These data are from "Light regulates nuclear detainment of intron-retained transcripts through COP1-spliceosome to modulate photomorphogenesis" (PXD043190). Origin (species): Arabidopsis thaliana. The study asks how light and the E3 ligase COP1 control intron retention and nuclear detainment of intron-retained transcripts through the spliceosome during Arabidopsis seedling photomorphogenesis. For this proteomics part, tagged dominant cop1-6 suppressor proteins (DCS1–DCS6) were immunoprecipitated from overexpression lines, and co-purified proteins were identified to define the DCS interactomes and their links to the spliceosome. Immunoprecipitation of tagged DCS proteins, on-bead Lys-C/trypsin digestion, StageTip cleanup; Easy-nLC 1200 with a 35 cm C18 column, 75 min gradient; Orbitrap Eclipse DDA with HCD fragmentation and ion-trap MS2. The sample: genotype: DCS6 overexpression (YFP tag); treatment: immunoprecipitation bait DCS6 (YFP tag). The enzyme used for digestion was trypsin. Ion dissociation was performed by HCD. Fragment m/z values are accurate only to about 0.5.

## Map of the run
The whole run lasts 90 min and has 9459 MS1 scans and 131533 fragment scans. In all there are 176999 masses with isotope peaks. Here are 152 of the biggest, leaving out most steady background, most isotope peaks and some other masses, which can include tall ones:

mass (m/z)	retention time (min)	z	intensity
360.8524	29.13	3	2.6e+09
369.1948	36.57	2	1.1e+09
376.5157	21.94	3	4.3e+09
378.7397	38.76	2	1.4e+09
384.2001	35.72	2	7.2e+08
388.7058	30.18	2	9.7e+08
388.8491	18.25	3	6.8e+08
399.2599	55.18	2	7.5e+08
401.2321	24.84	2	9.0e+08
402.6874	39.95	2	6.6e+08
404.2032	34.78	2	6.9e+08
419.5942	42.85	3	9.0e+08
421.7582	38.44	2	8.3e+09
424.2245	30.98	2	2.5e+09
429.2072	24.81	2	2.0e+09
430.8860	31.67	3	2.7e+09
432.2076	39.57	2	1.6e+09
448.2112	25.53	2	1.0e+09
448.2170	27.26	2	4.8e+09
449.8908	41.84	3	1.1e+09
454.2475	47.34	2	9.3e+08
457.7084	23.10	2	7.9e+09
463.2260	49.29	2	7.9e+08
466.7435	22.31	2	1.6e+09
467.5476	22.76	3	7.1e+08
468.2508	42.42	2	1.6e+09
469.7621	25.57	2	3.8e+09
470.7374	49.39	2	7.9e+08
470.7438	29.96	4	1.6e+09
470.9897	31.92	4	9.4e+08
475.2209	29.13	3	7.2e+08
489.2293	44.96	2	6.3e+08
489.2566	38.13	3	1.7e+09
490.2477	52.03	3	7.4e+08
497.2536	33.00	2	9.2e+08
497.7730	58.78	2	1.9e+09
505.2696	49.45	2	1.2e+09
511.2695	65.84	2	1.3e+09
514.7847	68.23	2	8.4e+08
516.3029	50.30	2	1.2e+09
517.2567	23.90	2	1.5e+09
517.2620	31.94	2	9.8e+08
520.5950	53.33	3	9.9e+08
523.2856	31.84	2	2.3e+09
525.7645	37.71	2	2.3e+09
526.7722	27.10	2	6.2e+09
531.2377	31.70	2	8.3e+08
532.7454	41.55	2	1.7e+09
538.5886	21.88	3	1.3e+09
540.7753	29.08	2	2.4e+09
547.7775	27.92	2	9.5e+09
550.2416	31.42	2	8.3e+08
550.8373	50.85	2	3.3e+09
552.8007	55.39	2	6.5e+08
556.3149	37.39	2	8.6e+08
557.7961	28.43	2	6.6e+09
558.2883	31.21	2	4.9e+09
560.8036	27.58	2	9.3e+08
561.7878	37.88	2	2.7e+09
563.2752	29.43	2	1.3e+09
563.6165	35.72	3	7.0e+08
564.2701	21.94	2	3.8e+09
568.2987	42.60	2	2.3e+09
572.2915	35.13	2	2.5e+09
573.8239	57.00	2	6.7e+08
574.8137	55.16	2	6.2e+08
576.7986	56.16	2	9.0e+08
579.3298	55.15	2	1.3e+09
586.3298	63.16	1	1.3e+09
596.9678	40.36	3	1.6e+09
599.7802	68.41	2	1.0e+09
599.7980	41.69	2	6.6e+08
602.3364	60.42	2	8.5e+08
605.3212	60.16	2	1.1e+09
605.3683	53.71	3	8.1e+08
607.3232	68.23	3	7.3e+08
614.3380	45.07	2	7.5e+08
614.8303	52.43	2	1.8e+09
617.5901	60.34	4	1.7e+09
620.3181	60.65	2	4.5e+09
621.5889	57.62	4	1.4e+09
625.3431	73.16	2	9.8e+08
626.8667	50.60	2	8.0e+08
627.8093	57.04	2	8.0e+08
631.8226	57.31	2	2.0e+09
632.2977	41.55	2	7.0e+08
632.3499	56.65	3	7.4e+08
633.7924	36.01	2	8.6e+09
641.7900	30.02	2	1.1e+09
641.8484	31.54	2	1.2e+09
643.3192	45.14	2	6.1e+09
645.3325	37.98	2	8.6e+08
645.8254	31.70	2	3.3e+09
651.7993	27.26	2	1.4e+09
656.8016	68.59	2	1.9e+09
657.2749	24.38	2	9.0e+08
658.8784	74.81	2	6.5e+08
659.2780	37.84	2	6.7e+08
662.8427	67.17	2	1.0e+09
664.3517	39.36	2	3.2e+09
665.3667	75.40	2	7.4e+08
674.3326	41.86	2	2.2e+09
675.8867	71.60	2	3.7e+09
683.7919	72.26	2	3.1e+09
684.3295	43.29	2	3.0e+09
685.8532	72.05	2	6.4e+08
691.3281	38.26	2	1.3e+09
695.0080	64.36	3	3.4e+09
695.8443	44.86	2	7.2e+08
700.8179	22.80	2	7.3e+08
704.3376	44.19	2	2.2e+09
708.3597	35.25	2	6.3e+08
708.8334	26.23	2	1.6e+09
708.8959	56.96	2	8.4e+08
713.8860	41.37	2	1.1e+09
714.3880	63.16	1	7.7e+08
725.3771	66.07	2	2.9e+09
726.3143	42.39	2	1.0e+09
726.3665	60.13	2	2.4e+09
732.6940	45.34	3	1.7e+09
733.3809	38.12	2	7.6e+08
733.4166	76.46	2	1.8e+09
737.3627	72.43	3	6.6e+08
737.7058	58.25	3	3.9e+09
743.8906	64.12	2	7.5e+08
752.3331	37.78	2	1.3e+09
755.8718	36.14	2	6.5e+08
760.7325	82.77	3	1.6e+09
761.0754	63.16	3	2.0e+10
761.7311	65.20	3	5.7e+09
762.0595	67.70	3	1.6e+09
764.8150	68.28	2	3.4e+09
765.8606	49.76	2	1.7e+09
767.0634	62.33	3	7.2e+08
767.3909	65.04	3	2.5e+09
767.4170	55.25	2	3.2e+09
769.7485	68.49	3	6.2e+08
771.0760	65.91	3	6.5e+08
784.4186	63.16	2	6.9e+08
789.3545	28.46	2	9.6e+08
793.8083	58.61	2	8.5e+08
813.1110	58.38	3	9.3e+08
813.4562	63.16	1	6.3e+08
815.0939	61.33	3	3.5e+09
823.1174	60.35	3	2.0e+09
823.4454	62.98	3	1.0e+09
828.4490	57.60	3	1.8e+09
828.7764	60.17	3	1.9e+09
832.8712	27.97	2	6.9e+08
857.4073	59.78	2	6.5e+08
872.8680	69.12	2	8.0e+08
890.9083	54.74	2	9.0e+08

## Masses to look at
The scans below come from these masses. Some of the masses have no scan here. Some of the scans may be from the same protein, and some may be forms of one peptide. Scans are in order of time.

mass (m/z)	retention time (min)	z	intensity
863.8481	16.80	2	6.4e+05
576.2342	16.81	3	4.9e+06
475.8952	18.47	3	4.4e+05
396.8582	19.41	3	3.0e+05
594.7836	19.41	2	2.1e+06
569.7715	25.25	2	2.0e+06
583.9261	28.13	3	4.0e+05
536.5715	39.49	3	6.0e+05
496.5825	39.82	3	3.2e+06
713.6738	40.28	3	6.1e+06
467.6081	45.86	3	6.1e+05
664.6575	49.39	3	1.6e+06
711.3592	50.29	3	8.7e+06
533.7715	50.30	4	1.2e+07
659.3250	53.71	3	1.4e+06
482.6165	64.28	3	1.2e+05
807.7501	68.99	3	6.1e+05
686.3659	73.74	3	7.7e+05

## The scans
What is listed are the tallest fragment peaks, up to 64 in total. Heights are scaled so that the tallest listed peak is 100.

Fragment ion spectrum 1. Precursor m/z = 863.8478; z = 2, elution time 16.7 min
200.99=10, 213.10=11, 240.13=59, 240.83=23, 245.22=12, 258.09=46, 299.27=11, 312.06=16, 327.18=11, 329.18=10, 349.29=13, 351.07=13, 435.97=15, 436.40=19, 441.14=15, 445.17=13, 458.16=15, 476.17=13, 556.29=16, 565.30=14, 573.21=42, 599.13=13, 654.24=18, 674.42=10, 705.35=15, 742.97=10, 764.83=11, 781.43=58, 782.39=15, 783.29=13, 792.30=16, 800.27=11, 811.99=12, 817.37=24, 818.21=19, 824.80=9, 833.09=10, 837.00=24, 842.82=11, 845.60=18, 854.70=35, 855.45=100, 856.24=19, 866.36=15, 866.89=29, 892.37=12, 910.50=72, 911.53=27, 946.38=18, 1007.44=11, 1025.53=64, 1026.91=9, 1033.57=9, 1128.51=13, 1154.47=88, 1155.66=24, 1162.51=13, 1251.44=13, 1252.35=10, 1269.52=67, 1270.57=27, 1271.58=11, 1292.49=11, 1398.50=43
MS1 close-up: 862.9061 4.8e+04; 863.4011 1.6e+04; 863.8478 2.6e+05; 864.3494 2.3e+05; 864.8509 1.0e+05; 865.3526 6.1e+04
Identified fragments: 240.13 b2-H2O+ | 245.22 y2-NH3+ | 258.09 b2+ | 312.06 b3-NH3+ | 329.18 b3+ | 349.29 y3+ | 436.40 y4+ | 441.14 b4-NH3+ | 458.16 b4+ | 556.29 b5-NH3+ | 565.30 y5+ | 573.21 b5+ | 674.42 a6+ | 781.43 y7+ | 782.39 y7+ 13C | 800.27 b7-NH3+ or y14++ | 817.37 b7+ | 854.70 precursor-H2O++ | 892.37 y8-H2O+ | 910.50 y8+ | 911.53 y8+ 13C | 946.38 b8+ | 1007.44 y9-H2O+ | 1025.53 y9+ | 1033.57 b9+ | 1154.47 y10+ | 1155.66 y10+ 13C | 1162.51 b10+ | 1251.44 y11-H2O+ | 1252.35 y11-H2O+ 13C | 1269.52 y11+ | 1270.57 y11+ 13C | 1398.50 y12+
Best hit: KEAEDEDESEESSSR
Chance of being right: 0.99
Next best: none found
Protein: Metacaspase-4 (AMC4, O64517)

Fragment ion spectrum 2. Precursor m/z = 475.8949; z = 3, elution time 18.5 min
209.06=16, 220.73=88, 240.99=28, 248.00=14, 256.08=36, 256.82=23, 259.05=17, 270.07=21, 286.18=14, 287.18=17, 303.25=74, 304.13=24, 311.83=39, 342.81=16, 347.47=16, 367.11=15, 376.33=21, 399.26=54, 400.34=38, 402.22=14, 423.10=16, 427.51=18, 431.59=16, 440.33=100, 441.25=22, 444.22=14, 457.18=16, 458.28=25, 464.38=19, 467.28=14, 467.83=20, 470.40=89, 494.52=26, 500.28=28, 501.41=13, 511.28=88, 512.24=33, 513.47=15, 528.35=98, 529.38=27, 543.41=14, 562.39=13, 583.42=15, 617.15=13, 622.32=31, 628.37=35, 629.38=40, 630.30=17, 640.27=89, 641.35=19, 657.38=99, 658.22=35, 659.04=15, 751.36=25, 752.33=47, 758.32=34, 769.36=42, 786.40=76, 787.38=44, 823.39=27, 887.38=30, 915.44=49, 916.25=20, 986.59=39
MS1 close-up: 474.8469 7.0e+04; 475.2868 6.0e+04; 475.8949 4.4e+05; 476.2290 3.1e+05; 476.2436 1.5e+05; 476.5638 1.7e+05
Identified fragments: 220.73 y3++ | 286.18 y2-NH3+ | 303.25 y2+ | 376.33 y6-H2O++ | 399.26 b3+ | 440.33 y3+ | 441.25 y3+ 13C | 458.28 b7++ | 500.28 a4+ | 511.28 y4+ | 512.24 y4+ 13C | 528.35 b4+ | 529.38 b4+ 13C | 562.39 b9++ | 640.27 y5+ | 641.35 y5+ 13C | 657.38 b5+ | 658.22 b5+ 13C | 751.36 y6-H2O+ | 769.36 y6+ | 786.40 b6+ | 787.38 b6+ 13C | 915.44 b7+ | 916.25 b7+ 13C | 986.59 b8+
Best hit: RLEEEEEAHQR
Chance of being right: 0.99
Next best: none found
Protein: Uncharacterized protein (At5g25590, A0A178UHX9)

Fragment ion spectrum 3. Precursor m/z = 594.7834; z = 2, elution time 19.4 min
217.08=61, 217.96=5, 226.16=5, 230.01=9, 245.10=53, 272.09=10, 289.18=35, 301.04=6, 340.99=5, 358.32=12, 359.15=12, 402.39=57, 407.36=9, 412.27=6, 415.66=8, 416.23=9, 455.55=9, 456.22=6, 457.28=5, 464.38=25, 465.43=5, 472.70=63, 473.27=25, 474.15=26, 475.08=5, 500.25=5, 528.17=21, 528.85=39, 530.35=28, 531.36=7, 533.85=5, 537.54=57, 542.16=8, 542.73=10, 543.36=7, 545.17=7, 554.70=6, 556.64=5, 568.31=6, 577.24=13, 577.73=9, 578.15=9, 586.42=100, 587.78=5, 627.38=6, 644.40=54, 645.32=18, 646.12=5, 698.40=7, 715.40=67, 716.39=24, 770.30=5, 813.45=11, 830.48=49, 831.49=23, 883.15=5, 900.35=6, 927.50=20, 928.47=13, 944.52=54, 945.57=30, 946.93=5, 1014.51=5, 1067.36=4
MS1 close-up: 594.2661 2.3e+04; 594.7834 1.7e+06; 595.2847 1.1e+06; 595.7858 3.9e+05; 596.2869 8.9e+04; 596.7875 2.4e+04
Identified fragments: 217.08 a2+ | 245.10 b2+ | 272.09 y2-NH3+ | 289.18 y2+ | 358.32 y6++ | 359.15 b3+ | 402.39 y3+ | 416.23 y7++ | 456.22 b4-H2O+ | 472.70 y8++ | 474.15 b4+ | 475.08 b4+ 13C | 528.17 b5-NH3+ | 530.35 y4+ | 531.36 y4+ 13C | 537.54 y9++ | 545.17 b5+ | 627.38 y5-NH3+ | 644.40 y5+ | 645.32 y5+ 13C | 698.40 y6-NH3+ | 715.40 y6+ | 716.39 y6+ 13C | 770.30 b7-NH3+ | 813.45 y7-NH3+ | 830.48 y7+ | 831.49 y7+ 13C | 900.35 b8+ | 927.50 y8-NH3+ | 928.47 y8-NH3+ 13C | 944.52 y8+ | 945.57 y8+ 13C | 1014.51 b9+
Best hit: DENDANKLNR
Chance of being right: 0.99
Next best: none found
Protein: Coatomer subunit beta-1 (At4g31480, Q9SV21) (or a close relative)

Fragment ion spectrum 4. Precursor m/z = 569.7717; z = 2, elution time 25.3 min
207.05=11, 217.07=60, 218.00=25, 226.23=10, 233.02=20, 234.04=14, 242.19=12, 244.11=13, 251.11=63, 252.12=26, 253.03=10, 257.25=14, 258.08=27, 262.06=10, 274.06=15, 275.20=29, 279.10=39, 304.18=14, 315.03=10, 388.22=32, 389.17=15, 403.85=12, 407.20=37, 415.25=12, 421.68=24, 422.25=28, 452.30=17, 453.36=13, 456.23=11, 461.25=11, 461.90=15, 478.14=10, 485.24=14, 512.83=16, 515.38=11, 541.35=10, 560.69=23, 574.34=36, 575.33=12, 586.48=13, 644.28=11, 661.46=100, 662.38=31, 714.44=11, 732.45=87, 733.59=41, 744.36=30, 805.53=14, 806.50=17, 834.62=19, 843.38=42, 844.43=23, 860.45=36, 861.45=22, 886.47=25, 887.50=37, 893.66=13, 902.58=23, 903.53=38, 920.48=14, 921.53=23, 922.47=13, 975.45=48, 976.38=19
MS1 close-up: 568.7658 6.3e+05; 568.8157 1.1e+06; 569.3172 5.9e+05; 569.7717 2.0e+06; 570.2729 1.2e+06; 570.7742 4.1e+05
Identified fragments: 251.11 a2+ | 275.20 y2+ | 279.10 b2+ | 388.22 y3+ | 407.20 b3+ | 461.25 b4-NH3+ | 478.14 b4+ | 560.69 precursor-H2O++ | 574.34 y5+ | 575.33 y5+ 13C | 661.46 y6+ | 662.38 y6+ 13C | 714.44 y7-H2O+ | 732.45 y7+ | 733.59 y7+ 13C | 860.45 y8+ | 861.45 y8+ 13C | 975.45 y9+ | 976.38 y9+ 13C
Best hit: YDQASGELQK
Chance of being right: 0.99
Next best: none found
Protein: Protein NETWORKED 4B (NET4B, Q84VY2)

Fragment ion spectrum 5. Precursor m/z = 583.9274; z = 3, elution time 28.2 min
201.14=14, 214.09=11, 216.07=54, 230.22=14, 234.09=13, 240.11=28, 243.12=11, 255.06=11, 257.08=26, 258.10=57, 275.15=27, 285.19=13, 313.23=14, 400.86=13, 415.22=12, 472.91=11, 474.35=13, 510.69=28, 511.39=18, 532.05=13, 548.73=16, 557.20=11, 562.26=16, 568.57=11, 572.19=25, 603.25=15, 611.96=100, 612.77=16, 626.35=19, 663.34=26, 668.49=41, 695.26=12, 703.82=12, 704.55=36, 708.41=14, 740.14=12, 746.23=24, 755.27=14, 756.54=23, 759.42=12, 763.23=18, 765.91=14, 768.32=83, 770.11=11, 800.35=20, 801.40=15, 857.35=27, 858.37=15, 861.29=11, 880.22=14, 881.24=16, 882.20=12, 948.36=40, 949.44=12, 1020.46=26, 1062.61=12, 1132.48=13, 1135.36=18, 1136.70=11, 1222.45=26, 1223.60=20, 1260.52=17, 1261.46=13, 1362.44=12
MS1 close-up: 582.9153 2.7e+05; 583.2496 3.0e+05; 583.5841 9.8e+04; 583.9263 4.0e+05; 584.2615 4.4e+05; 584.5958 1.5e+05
Identified fragments: 216.07 b2+ | 255.06 b3-H2O+ | 258.10 y2-NH3+ | 275.15 y2+ | 400.86 y7++ | 415.22 b5+ | 510.69 y9++ | 611.96 y11++ | 663.34 y6+ | 668.49 y12++ | 703.82 y13++ | 768.32 y15++ | 800.35 y7+ | 857.35 y8+ | 858.37 y8+ 13C | 1020.46 y9+ | 1135.36 y10+ | 1222.45 y11+ | 1223.60 y11+ 13C
Best hit: NTGAALSDYGHGESDQK
Chance of being right: 0.99
Next best: none found
Protein: Uncharacterized protein (At5g25590, A0A178UHX9)

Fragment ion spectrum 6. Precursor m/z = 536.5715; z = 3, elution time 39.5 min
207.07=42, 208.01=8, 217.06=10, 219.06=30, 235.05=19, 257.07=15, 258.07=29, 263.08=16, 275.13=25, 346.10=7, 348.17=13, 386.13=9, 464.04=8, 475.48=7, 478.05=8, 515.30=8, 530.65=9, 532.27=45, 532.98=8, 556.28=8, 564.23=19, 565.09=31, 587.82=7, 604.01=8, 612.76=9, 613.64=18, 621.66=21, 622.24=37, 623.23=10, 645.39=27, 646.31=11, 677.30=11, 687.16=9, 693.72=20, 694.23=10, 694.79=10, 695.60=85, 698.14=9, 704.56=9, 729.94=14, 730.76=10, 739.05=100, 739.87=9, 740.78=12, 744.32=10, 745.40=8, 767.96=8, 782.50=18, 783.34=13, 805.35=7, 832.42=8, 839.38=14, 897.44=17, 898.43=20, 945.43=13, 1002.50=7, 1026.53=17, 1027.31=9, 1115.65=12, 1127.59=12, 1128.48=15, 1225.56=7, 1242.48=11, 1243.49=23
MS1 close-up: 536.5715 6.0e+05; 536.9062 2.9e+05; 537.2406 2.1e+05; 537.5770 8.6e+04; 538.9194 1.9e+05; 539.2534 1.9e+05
Identified fragments: 219.06 b2+ | 275.13 y2+ | 348.17 b3-H2O+ | 464.04 y12+++ | 530.65 precursor-H2O+++ | 532.27 y5+ | 564.23 y10++ or b5-H2O+ | 612.76 y11-H2O++ | 622.24 y11++ | 645.39 y6+ | 646.31 y6+ 13C | 695.60 y12++ | 729.94 y13-H2O++ | 739.05 y13++ | 782.50 y7+ | 897.44 y8+ | 1026.53 y9+ | 1127.59 y10+ | 1225.56 y11-NH3+ | 1242.48 y11+
Best hit: MSFDTEDHLGAEQK
Chance of being right: 0.99
Next best: none found
Protein: Protein NETWORKED 4B (NET4B, Q84VY2)

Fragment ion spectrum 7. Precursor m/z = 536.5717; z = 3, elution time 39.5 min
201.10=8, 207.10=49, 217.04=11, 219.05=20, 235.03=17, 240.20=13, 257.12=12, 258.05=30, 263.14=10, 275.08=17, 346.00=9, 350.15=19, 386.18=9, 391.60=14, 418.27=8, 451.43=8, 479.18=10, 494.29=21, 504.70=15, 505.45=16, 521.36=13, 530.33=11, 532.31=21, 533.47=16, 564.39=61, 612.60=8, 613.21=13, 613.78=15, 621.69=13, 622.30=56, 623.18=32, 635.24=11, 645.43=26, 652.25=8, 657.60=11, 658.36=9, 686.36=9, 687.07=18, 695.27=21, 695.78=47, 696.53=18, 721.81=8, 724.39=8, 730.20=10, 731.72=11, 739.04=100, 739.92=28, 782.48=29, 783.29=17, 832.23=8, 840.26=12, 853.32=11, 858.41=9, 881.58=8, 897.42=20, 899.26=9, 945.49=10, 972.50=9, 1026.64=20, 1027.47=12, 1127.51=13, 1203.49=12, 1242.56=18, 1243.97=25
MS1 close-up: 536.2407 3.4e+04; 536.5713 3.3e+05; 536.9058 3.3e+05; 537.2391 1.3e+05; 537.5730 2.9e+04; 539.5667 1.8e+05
The same precursor as scan 6 and at about the same time. Recurring here: that scan's y6+, y7+, y8+, y9+, y10+, y11+, y12++ and y13++.
Identified fragments: 201.10 b2-H2O+ | 219.05 b2+ | 275.08 y2+ | 386.18 y3-H2O+ | 391.60 y7++ | 532.31 y5+ | 564.39 y10++ | 612.60 y11-H2O++ | 621.69 y11++ | 645.43 y6+ | 695.78 y12++ | 739.04 y13++ | 782.48 y7+ | 783.29 y7+ 13C | 897.42 y8+ | 1026.64 y9+ | 1027.47 y9+ 13C | 1127.51 y10+ | 1242.56 y11+
Best hit: MSFDTEDHLGAEQK
Chance of being right: 0.99
Next best: none found
Protein: Protein NETWORKED 4B (NET4B, Q84VY2)

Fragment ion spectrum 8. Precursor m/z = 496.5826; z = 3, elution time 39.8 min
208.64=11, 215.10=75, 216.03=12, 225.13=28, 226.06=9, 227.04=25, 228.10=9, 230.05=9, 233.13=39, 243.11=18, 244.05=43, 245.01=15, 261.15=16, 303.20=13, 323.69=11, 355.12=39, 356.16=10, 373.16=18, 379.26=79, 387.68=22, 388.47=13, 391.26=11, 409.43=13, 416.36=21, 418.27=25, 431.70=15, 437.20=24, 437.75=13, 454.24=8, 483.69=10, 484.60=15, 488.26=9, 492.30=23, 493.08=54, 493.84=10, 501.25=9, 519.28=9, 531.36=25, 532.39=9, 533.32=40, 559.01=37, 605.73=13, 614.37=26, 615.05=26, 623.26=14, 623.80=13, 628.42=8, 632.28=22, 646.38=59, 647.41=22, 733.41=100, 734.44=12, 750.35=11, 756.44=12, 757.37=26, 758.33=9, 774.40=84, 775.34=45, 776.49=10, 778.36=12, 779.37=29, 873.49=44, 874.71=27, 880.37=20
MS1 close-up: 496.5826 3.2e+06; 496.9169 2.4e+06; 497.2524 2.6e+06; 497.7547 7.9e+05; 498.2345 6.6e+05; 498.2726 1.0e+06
Identified fragments: 215.10 a2+ | 225.13 b2-H2O+ | 243.11 b2+ | 303.20 y2+ | 323.69 y5++ | 387.68 y6++ | 416.36 y3+ | 437.20 y7++ | 501.25 y8++ | 531.36 y4+ | 532.39 y4+ 13C | 559.01 y9++ | 623.26 y10++ | 646.38 y5+ | 647.41 y5+ 13C | 774.40 y6+ | 775.34 y6+ 13C | 873.49 y7+
Best hit: ELEDQVQDDLKR
Chance of being right: 0.99
Next best: none found
Protein: Coatomer subunit beta-1 (At4g31480, Q9SV21) (or a close relative)

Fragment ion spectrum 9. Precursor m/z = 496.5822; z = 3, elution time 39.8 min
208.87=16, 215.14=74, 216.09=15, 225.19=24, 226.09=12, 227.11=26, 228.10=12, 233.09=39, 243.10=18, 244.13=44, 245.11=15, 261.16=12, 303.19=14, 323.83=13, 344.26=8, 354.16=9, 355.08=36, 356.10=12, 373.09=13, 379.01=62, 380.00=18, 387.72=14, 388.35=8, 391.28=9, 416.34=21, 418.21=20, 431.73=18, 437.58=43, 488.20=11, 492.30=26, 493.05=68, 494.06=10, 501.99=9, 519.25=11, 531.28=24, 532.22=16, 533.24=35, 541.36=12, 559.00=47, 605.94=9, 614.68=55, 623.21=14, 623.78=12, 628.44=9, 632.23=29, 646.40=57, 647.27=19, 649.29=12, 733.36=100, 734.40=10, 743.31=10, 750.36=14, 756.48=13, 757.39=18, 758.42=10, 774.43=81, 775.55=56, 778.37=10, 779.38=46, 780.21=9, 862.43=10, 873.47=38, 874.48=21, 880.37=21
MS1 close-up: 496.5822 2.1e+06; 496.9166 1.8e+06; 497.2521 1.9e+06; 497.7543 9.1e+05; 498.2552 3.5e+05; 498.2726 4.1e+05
The same precursor as scan 8 and at about the same time. Recurring here: that scan's y4+, y5+, y5++, y6+, y6++, y7+, y7++ and y9++.
Identified fragments: 215.14 a2+ | 243.10 b2+ | 303.19 y2+ | 323.83 y5++ | 354.16 b3-H2O+ | 387.72 y6++ | 416.34 y3+ | 437.58 y7++ | 531.28 y4+ | 559.00 y9++ | 623.78 y10++ | 646.40 y5+ | 647.27 y5+ 13C | 774.43 y6+ | 873.47 y7+ | 874.48 y7+ 13C
Best hit: ELEDQVQDDLKR
Chance of being right: 0.99
Next best: none found
Protein: Coatomer subunit beta-1 (At4g31480, Q9SV21) (or a close relative)

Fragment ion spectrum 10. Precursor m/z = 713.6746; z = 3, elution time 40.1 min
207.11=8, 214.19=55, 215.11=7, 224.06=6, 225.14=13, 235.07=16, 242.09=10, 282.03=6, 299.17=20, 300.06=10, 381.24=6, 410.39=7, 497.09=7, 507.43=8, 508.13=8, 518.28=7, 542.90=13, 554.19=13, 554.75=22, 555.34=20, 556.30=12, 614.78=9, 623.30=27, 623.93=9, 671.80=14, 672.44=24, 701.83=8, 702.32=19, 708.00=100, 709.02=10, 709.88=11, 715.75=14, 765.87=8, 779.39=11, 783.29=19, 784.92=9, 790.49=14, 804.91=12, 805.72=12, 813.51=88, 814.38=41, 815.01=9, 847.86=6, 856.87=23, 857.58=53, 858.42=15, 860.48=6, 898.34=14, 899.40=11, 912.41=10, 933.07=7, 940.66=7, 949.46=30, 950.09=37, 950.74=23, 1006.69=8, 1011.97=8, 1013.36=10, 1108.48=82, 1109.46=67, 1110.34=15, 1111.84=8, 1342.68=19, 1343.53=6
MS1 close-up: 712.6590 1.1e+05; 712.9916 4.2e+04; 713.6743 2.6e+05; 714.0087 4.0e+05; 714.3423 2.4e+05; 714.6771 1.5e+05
Identified fragments: 214.19 a2+ | 224.06 b2-H2O+ | 225.14 b2-NH3+ | 242.09 b2+ | 282.03 b3-NH3+ | 299.17 b3+ | 507.43 b10-H2O++ | 542.90 y14+++ | 554.19 y4+ | 554.75 y9++ | 623.30 y10++ | 671.80 y11++ | 708.00 precursor-H2O+++ | 715.75 y12++ | 779.39 b8-H2O+ | 783.29 y6+ | 813.51 y14++ | 847.86 y15-H2O++ | 856.87 y15++ | 898.34 y7+ | 940.66 y17-H2O++ | 949.46 y17++ | 1108.48 y9+ | 1109.46 y9+ 13C | 1342.68 y11+ | 1343.53 y11+ 13C
Best hit: QLGQSPVSPHPIDNDSYER
Chance of being right: 0.99
Next best: none found
Protein: Coatomer subunit beta-1 (At4g31480, Q9SV21) (or a close relative)

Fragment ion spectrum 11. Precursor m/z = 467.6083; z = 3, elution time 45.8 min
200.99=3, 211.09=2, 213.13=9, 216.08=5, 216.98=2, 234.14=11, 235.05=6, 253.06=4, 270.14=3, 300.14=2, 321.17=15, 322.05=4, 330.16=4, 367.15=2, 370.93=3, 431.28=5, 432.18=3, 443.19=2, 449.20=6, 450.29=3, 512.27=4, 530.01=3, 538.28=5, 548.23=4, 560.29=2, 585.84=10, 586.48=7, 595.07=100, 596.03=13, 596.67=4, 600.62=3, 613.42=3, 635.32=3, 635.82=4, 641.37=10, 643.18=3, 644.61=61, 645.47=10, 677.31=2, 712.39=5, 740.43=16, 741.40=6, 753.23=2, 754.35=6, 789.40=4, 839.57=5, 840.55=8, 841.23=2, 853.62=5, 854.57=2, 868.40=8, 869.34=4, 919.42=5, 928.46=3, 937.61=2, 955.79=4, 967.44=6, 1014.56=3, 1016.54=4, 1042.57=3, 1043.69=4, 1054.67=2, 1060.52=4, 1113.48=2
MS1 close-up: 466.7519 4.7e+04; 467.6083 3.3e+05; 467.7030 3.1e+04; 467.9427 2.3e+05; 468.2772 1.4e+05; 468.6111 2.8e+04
Identified fragments: 213.13 b2+ | 234.14 y2+ | 321.17 y3+ | 449.20 y4+ | 538.28 y9++ | 548.23 y5+ | 585.84 y10-H2O++ | 595.07 y10++ | 644.61 y11++ | 677.31 y6+ | 853.62 b7+ | 854.57 b7+ 13C | 919.42 y8+
Best hit: LVLRLEEVQSSK
Chance of being right: 0.99
Next best: none found
Protein: Coatomer subunit beta-1 (At4g31480, Q9SV21) (or a close relative)

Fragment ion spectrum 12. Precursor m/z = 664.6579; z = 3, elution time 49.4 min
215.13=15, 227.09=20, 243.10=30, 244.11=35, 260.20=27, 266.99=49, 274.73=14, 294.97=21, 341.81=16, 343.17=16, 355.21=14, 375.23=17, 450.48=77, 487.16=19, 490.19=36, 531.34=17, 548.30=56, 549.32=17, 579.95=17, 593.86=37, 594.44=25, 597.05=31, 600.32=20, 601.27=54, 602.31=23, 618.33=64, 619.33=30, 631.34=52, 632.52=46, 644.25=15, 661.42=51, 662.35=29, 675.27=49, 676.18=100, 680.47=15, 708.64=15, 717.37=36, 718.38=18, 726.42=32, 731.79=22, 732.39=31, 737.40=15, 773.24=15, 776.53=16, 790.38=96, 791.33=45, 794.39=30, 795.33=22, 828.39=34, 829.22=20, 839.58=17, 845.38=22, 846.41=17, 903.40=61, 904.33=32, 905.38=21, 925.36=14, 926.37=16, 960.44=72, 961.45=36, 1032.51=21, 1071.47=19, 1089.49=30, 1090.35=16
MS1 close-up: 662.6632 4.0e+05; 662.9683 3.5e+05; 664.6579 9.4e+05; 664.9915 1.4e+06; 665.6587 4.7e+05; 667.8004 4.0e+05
Identified fragments: 260.20 y2+ | 274.73 b5++ | 375.23 y3+ | 490.19 y4+ | 548.30 b5+ | 549.32 b5+ 13C | 600.32 y5-H2O+ | 618.33 y5+ | 619.33 y5+ 13C | 661.42 b6+ | 662.35 b6+ 13C | 717.37 y6+ | 718.38 y6+ 13C | 790.38 b7+ | 791.33 b7+ 13C | 845.38 y7+ | 903.40 b8+ | 904.33 b8+ 13C | 960.44 y8+ | 961.45 y8+ 13C | 1032.51 b9+ | 1071.47 y9-H2O+ | 1089.49 y9+ | 1090.35 y9+ 13C
Best hit: KGM(+15.99)SQLELEDQVQDDLK
Chance of being right: 0.99
Next best: none found
Protein: Coatomer subunit beta-1 (At4g31480, Q9SV21) (or a close relative)

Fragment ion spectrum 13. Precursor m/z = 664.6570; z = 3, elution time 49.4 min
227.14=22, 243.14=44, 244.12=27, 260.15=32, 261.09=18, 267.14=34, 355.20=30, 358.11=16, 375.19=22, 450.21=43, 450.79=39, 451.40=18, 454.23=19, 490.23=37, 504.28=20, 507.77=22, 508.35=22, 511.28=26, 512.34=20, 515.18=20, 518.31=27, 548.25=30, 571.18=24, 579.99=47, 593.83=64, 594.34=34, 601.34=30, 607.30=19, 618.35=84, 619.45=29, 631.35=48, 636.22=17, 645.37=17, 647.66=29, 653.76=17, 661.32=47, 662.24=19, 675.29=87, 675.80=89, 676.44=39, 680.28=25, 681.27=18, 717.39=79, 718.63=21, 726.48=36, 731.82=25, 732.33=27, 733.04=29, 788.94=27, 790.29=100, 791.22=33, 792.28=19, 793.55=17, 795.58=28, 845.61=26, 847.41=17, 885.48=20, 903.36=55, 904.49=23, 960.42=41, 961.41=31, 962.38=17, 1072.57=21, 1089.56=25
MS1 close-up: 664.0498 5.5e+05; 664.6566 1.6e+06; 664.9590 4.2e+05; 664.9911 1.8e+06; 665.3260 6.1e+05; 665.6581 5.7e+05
The same precursor as scan 12 and at about the same time. Recurring here: that scan's b8+, y2+, y3+, y4+, y5+, y6+, y8+ and y9+.
Identified fragments: 260.15 y2+ | 375.19 y3+ | 490.23 y4+ | 507.77 b9-H2O++ | 548.25 b5+ | 618.35 y5+ | 619.45 y5+ 13C | 661.32 b6+ | 662.24 b6+ 13C | 717.39 y6+ | 790.29 b7+ | 791.22 b7+ 13C | 885.48 b8-H2O+ | 903.36 b8+ | 904.49 b8+ 13C | 960.42 y8+ | 961.41 y8+ 13C | 1089.56 y9+
Best hit: KGM(+15.99)SQLELEDQVQDDLK
Chance of being right: 0.99
Next best: none found
Protein: Coatomer subunit beta-1 (At4g31480, Q9SV21) (or a close relative)

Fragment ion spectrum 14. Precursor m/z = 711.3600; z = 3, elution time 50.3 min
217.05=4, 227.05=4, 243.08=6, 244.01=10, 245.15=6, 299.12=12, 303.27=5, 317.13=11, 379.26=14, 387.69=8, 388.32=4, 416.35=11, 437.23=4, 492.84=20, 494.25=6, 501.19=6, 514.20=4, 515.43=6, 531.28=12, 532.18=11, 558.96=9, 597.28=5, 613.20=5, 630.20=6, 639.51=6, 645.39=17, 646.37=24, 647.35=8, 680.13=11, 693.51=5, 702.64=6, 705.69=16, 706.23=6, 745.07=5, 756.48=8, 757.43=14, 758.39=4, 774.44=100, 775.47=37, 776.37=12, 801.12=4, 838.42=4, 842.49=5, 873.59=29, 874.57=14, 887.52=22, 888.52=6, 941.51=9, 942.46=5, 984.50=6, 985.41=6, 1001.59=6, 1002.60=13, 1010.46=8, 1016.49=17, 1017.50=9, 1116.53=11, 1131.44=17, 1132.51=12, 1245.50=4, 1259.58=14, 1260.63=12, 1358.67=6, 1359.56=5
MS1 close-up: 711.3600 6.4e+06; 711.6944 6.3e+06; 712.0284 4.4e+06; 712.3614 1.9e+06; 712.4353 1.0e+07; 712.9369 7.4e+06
Relative to scan 8, the neutral mass is about 644.33 Da heavier. Recurring here: that scan's y3+, y4+, y5+, y6+, y7+, y7++, y8++ and y9++. Shifted by that mass: that scan's b2+ to 887.52 (b8+ here).
Identified fragments: 299.12 b3-H2O+ | 303.27 y2+ | 317.13 b3+ | 416.35 y3+ | 437.23 y7++ | 501.19 y8++ | 514.20 b5-H2O+ | 531.28 y4+ | 558.96 y9++ | 645.39 b6+ | 646.37 y5+ | 647.35 y5+ 13C | 680.13 y11++ or b12++ | 705.69 precursor-H2O+++ | 757.43 y6-NH3+ or b7-NH3+ | 774.44 y6+ | 775.47 y6+ 13C | 801.12 y13++ | 873.59 y7+ | 874.57 y7+ 13C | 887.52 b8+ | 888.52 b8+ 13C | 984.50 y8-NH3+ | 1001.59 y8+ | 1002.60 y17++ | 1016.49 b9+ | 1017.50 b9+ 13C | 1116.53 y9+ | 1131.44 b10+ | 1132.51 b10+ 13C | 1245.50 y10+ | 1259.58 b11+ | 1260.63 b11+ 13C
Best hit: KGMSQLELEDQVQDDLKR
Chance of being right: 0.99
Next best: none found
Protein: Coatomer subunit beta-1 (At4g31480, Q9SV21) (or a close relative)

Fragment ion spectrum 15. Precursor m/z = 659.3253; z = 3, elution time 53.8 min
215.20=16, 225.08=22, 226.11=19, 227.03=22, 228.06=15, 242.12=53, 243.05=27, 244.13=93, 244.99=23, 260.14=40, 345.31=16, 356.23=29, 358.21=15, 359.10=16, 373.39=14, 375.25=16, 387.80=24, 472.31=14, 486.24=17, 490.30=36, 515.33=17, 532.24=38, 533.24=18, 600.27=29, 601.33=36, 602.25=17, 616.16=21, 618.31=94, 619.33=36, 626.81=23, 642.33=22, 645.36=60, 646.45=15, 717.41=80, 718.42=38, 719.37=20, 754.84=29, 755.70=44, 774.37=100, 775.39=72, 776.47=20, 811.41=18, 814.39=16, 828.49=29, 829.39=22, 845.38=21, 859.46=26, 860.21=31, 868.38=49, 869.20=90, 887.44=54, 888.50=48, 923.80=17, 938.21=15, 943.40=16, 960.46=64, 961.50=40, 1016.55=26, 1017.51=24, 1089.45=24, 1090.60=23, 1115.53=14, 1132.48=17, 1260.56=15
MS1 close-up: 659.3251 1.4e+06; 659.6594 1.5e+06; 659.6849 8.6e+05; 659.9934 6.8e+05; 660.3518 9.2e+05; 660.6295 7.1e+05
Against scan 13, this peptide measures about 16.00 Da lighter. The peaks in common include scan 13's y2+, y3+, y4+, y5+, y6+, y8+ and y9+. Shifted by that mass: scan 13's b5+ to 532.24, b6+ to 645.36, b7+ to 774.37, b8+ to 887.44.
Identified fragments: 242.12 y2-H2O+ | 260.14 y2+ | 358.21 y3-NH3+ | 375.25 y3+ | 387.80 b7++ | 490.30 y4+ | 532.24 b5+ | 533.24 b5+ 13C | 600.27 y5-H2O+ | 618.31 y5+ | 619.33 y5+ 13C | 645.36 b6+ | 646.45 b6+ 13C | 717.41 y6+ | 718.42 y6+ 13C | 774.37 b7+ | 845.38 y7+ | 887.44 b8+ | 943.40 y8-NH3+ | 960.46 y8+ | 961.50 y8+ 13C | 1016.55 b9+ | 1089.45 y9+
Best hit: KGMSQLELEDQVQDDLK
Chance of being right: 0.99
Next best: none found
Protein: Coatomer subunit beta-1 (At4g31480, Q9SV21) (or a close relative)

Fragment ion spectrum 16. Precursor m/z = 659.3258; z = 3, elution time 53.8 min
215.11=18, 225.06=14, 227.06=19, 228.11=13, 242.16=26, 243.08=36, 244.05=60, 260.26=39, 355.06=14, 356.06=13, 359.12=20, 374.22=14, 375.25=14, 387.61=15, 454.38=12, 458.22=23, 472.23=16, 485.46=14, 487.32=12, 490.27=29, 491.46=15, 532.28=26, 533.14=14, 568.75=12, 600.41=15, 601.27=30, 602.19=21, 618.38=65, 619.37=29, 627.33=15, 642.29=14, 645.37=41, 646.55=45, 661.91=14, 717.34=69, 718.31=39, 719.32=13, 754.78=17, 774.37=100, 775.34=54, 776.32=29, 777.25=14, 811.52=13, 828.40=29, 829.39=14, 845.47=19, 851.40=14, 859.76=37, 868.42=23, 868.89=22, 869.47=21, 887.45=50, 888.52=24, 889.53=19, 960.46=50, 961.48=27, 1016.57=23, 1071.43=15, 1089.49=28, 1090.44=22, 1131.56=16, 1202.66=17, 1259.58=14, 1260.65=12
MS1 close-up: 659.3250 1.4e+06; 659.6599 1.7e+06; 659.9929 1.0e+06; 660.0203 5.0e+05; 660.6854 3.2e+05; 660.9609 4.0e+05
The same precursor as scan 15 and at about the same time. Recurring here: scan 15's y2+, y3+, y4+, y5+, y6+, y7+, y8+ and y9+.
Identified fragments: 242.16 y2-H2O+ | 260.26 y2+ | 375.25 y3+ | 490.27 y4+ | 532.28 b5+ | 618.38 y5+ | 619.37 y5+ 13C | 627.33 b6-H2O+ | 645.37 b6+ | 717.34 y6+ | 718.31 y6+ 13C | 774.37 b7+ | 775.34 b7+ 13C | 828.40 y7-NH3+ | 829.39 y7-NH3+ 13C | 845.47 y7+ | 887.45 b8+ | 888.52 b8+ 13C | 960.46 y8+ | 961.48 y8+ 13C | 1016.57 b9+ | 1089.49 y9+ | 1090.44 y9+ 13C | 1131.56 b10+ | 1202.66 y10+ | 1259.58 b11+ | 1260.65 b11+ 13C
Best hit: KGMSQLELEDQVQDDLK
Chance of being right: 0.99
Next best: none found
Protein: Coatomer subunit beta-1 (At4g31480, Q9SV21) (or a close relative)

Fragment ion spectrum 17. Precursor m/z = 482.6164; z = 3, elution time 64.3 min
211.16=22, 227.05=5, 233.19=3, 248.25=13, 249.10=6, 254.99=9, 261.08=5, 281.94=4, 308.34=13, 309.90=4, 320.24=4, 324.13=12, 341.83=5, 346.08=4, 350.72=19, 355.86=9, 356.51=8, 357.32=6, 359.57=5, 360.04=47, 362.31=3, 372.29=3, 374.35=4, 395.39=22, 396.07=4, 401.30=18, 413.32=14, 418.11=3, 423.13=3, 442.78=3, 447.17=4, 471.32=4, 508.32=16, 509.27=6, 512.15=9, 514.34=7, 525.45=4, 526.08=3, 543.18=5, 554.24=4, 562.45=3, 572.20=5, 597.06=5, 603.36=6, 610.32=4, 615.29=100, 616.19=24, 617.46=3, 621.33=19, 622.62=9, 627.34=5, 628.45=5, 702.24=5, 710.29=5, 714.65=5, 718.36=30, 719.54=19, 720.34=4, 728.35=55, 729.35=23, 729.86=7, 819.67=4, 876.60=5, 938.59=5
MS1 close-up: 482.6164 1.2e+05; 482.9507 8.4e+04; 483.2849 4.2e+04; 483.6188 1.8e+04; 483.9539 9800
Identified fragments: 248.25 y2+ | 254.99 y4++ | 308.34 b5++ | 350.72 y6-H2O++ | 355.86 b6-H2O++ | 360.04 y6++ | 395.39 y3+ | 413.32 b7++ | 508.32 y4+ | 509.27 y4+ 13C | 603.36 y5-H2O+ | 615.29 b5+ | 616.19 b5+ 13C | 621.33 y5+ | 718.36 y6+ | 728.35 b6+ | 729.35 b6+ 13C | 938.59 b8+
Best hit: TLREDLPLLFTK
Chance of being right: 0.99
Next best: none found
Protein: hypothetical protein (At1g79510, A0A654ES10)

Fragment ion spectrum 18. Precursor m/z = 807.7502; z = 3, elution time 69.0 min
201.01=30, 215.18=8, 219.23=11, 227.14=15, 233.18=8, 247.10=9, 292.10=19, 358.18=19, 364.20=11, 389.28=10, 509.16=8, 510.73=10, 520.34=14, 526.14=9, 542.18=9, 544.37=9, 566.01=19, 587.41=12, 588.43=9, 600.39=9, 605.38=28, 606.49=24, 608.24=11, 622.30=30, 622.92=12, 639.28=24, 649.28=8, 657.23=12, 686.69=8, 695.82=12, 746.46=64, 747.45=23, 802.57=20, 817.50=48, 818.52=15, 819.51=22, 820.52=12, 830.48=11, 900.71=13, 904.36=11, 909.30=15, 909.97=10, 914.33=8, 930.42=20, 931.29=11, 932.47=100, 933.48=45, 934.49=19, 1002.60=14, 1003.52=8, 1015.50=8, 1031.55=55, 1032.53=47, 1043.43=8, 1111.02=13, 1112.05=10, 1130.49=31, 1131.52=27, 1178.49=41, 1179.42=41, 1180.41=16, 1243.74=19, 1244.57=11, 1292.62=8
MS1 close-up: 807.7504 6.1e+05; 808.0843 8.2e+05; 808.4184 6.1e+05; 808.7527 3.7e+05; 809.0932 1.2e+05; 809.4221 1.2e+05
Identified fragments: 201.01 b2+ | 364.20 b3+ | 389.28 y3+ | 520.34 y4+ | 566.01 b10++ | 587.41 b5-H2O+ | 605.38 b5+ | 622.30 b11++ | 649.28 y5+ | 695.82 b12++ | 746.46 y6+ | 747.45 y6+ 13C | 817.50 y7+ | 818.52 y7+ 13C | 830.48 b7+ | 909.30 y16++ | 914.33 y8-H2O+ | 932.47 y8+ | 933.48 y8+ 13C | 1002.60 b9+ | 1003.52 b9+ 13C | 1031.55 y9+ | 1111.02 y19++ | 1130.49 b10+ | 1131.52 b10+ 13C | 1178.49 y10+ | 1243.74 b11+ | 1244.57 b11+ 13C
Best hit: SIYKLPQGDQLFVDAPEMIEK
Chance of being right: 0.99
Next best: none found
Protein: Coatomer subunit beta-1 (At4g31480, Q9SV21)

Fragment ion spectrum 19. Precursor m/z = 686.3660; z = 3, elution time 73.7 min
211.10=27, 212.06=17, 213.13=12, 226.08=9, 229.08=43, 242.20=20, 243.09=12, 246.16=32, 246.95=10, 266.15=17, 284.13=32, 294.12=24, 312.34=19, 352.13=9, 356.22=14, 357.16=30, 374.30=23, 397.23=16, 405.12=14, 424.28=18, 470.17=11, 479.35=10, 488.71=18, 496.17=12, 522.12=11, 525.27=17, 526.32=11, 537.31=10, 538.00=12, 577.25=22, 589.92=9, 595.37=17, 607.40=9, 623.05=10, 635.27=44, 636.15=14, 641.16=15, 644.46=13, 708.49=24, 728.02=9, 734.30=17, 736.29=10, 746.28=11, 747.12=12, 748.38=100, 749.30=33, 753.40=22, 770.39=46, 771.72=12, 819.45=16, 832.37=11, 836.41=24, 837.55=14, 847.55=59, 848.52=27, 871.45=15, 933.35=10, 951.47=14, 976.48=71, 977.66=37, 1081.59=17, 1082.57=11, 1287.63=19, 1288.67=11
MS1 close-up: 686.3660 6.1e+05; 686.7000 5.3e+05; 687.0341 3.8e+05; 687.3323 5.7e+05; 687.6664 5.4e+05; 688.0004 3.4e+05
Identified fragments: 246.16 y2+ | 356.22 y3-H2O+ | 357.16 y3-NH3+ | 374.30 y3+ | 405.12 b3+ | 424.28 b7++ | 488.71 b8++ | 537.31 b9++ | 635.27 b5+ | 636.15 b5+ 13C | 644.46 b11++ | 736.29 b13++ | 748.38 b6+ | 749.30 b6+ 13C | 753.40 y7-NH3+ | 770.39 y7+ | 819.45 a7+ | 847.55 b7+ | 848.52 b7+ 13C | 871.45 y8+ | 976.48 b8+ | 977.66 b8+ 13C | 1081.59 y10+ | 1082.57 y10+ 13C | 1287.63 b11+ | 1288.67 b11+ 13C
Best hit: M(+15.99)KETEIVEPLTPSVLQNL
Chance of being right: 0.99
Next best: none found
Protein: Coatomer subunit beta-1 (At4g31480, Q9SV21) (or a close relative)

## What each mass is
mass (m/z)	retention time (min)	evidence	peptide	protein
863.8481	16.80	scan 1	KEAEDEDESEESSSR	AMC4
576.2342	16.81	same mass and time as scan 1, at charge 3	KEAEDEDESEESSSR	AMC4
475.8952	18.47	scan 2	RLEEEEEAHQR	Uncharacterized protein (A0A178UHX9)
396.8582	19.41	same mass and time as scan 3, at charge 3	DENDANKLNR	At4g31480 (or a close relative)
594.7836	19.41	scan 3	DENDANKLNR	At4g31480 (or a close relative)
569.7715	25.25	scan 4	YDQASGELQK	NET4B
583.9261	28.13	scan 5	NTGAALSDYGHGESDQK	Uncharacterized protein (A0A178UHX9)
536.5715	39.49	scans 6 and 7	MSFDTEDHLGAEQK	NET4B
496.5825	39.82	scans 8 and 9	ELEDQVQDDLKR	At4g31480 (or a close relative)
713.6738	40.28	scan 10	QLGQSPVSPHPIDNDSYER	At4g31480 (or a close relative)
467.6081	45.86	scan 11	LVLRLEEVQSSK	At4g31480 (or a close relative)
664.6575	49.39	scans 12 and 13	KGM(+15.99)SQLELEDQVQDDLK	At4g31480 (or a close relative)
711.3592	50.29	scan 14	KGMSQLELEDQVQDDLKR	At4g31480 (or a close relative)
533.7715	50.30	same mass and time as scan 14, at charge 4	KGMSQLELEDQVQDDLKR	At4g31480 (or a close relative)
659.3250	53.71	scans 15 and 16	KGMSQLELEDQVQDDLK	At4g31480 (or a close relative)
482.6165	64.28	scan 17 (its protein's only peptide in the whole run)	TLREDLPLLFTK	hypothetical protein (A0A654ES10) (rests on one peptide)
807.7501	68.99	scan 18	SIYKLPQGDQLFVDAPEMIEK	At4g31480
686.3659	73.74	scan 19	M(+15.99)KETEIVEPLTPSVLQNL	At4g31480 (or a close relative)

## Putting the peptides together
- Scans 2 and 5: 2 peptides of Uncharacterized protein (At5g25590, A0A178UHX9). These scans cover residues 47-63 and 710-720 of its 775 residues.
- Scans 3, 8, 9, 10, 11, 12, 13, 14, 15, 16, 18 and 19: 8 peptides of Coatomer subunit beta-1 (At4g31480, Q9SV21). These scans cover residues 123-140, 157-177, 568-579, 598-616, 682-699 and 707-716 of its 948 residues. 7 of the peptides could also come from a close relative.
- Scans 4, 6 and 7: 2 peptides of Protein NETWORKED 4B (NET4B, Q84VY2). These scans cover residues 94-103 and 231-244 of its 517 residues.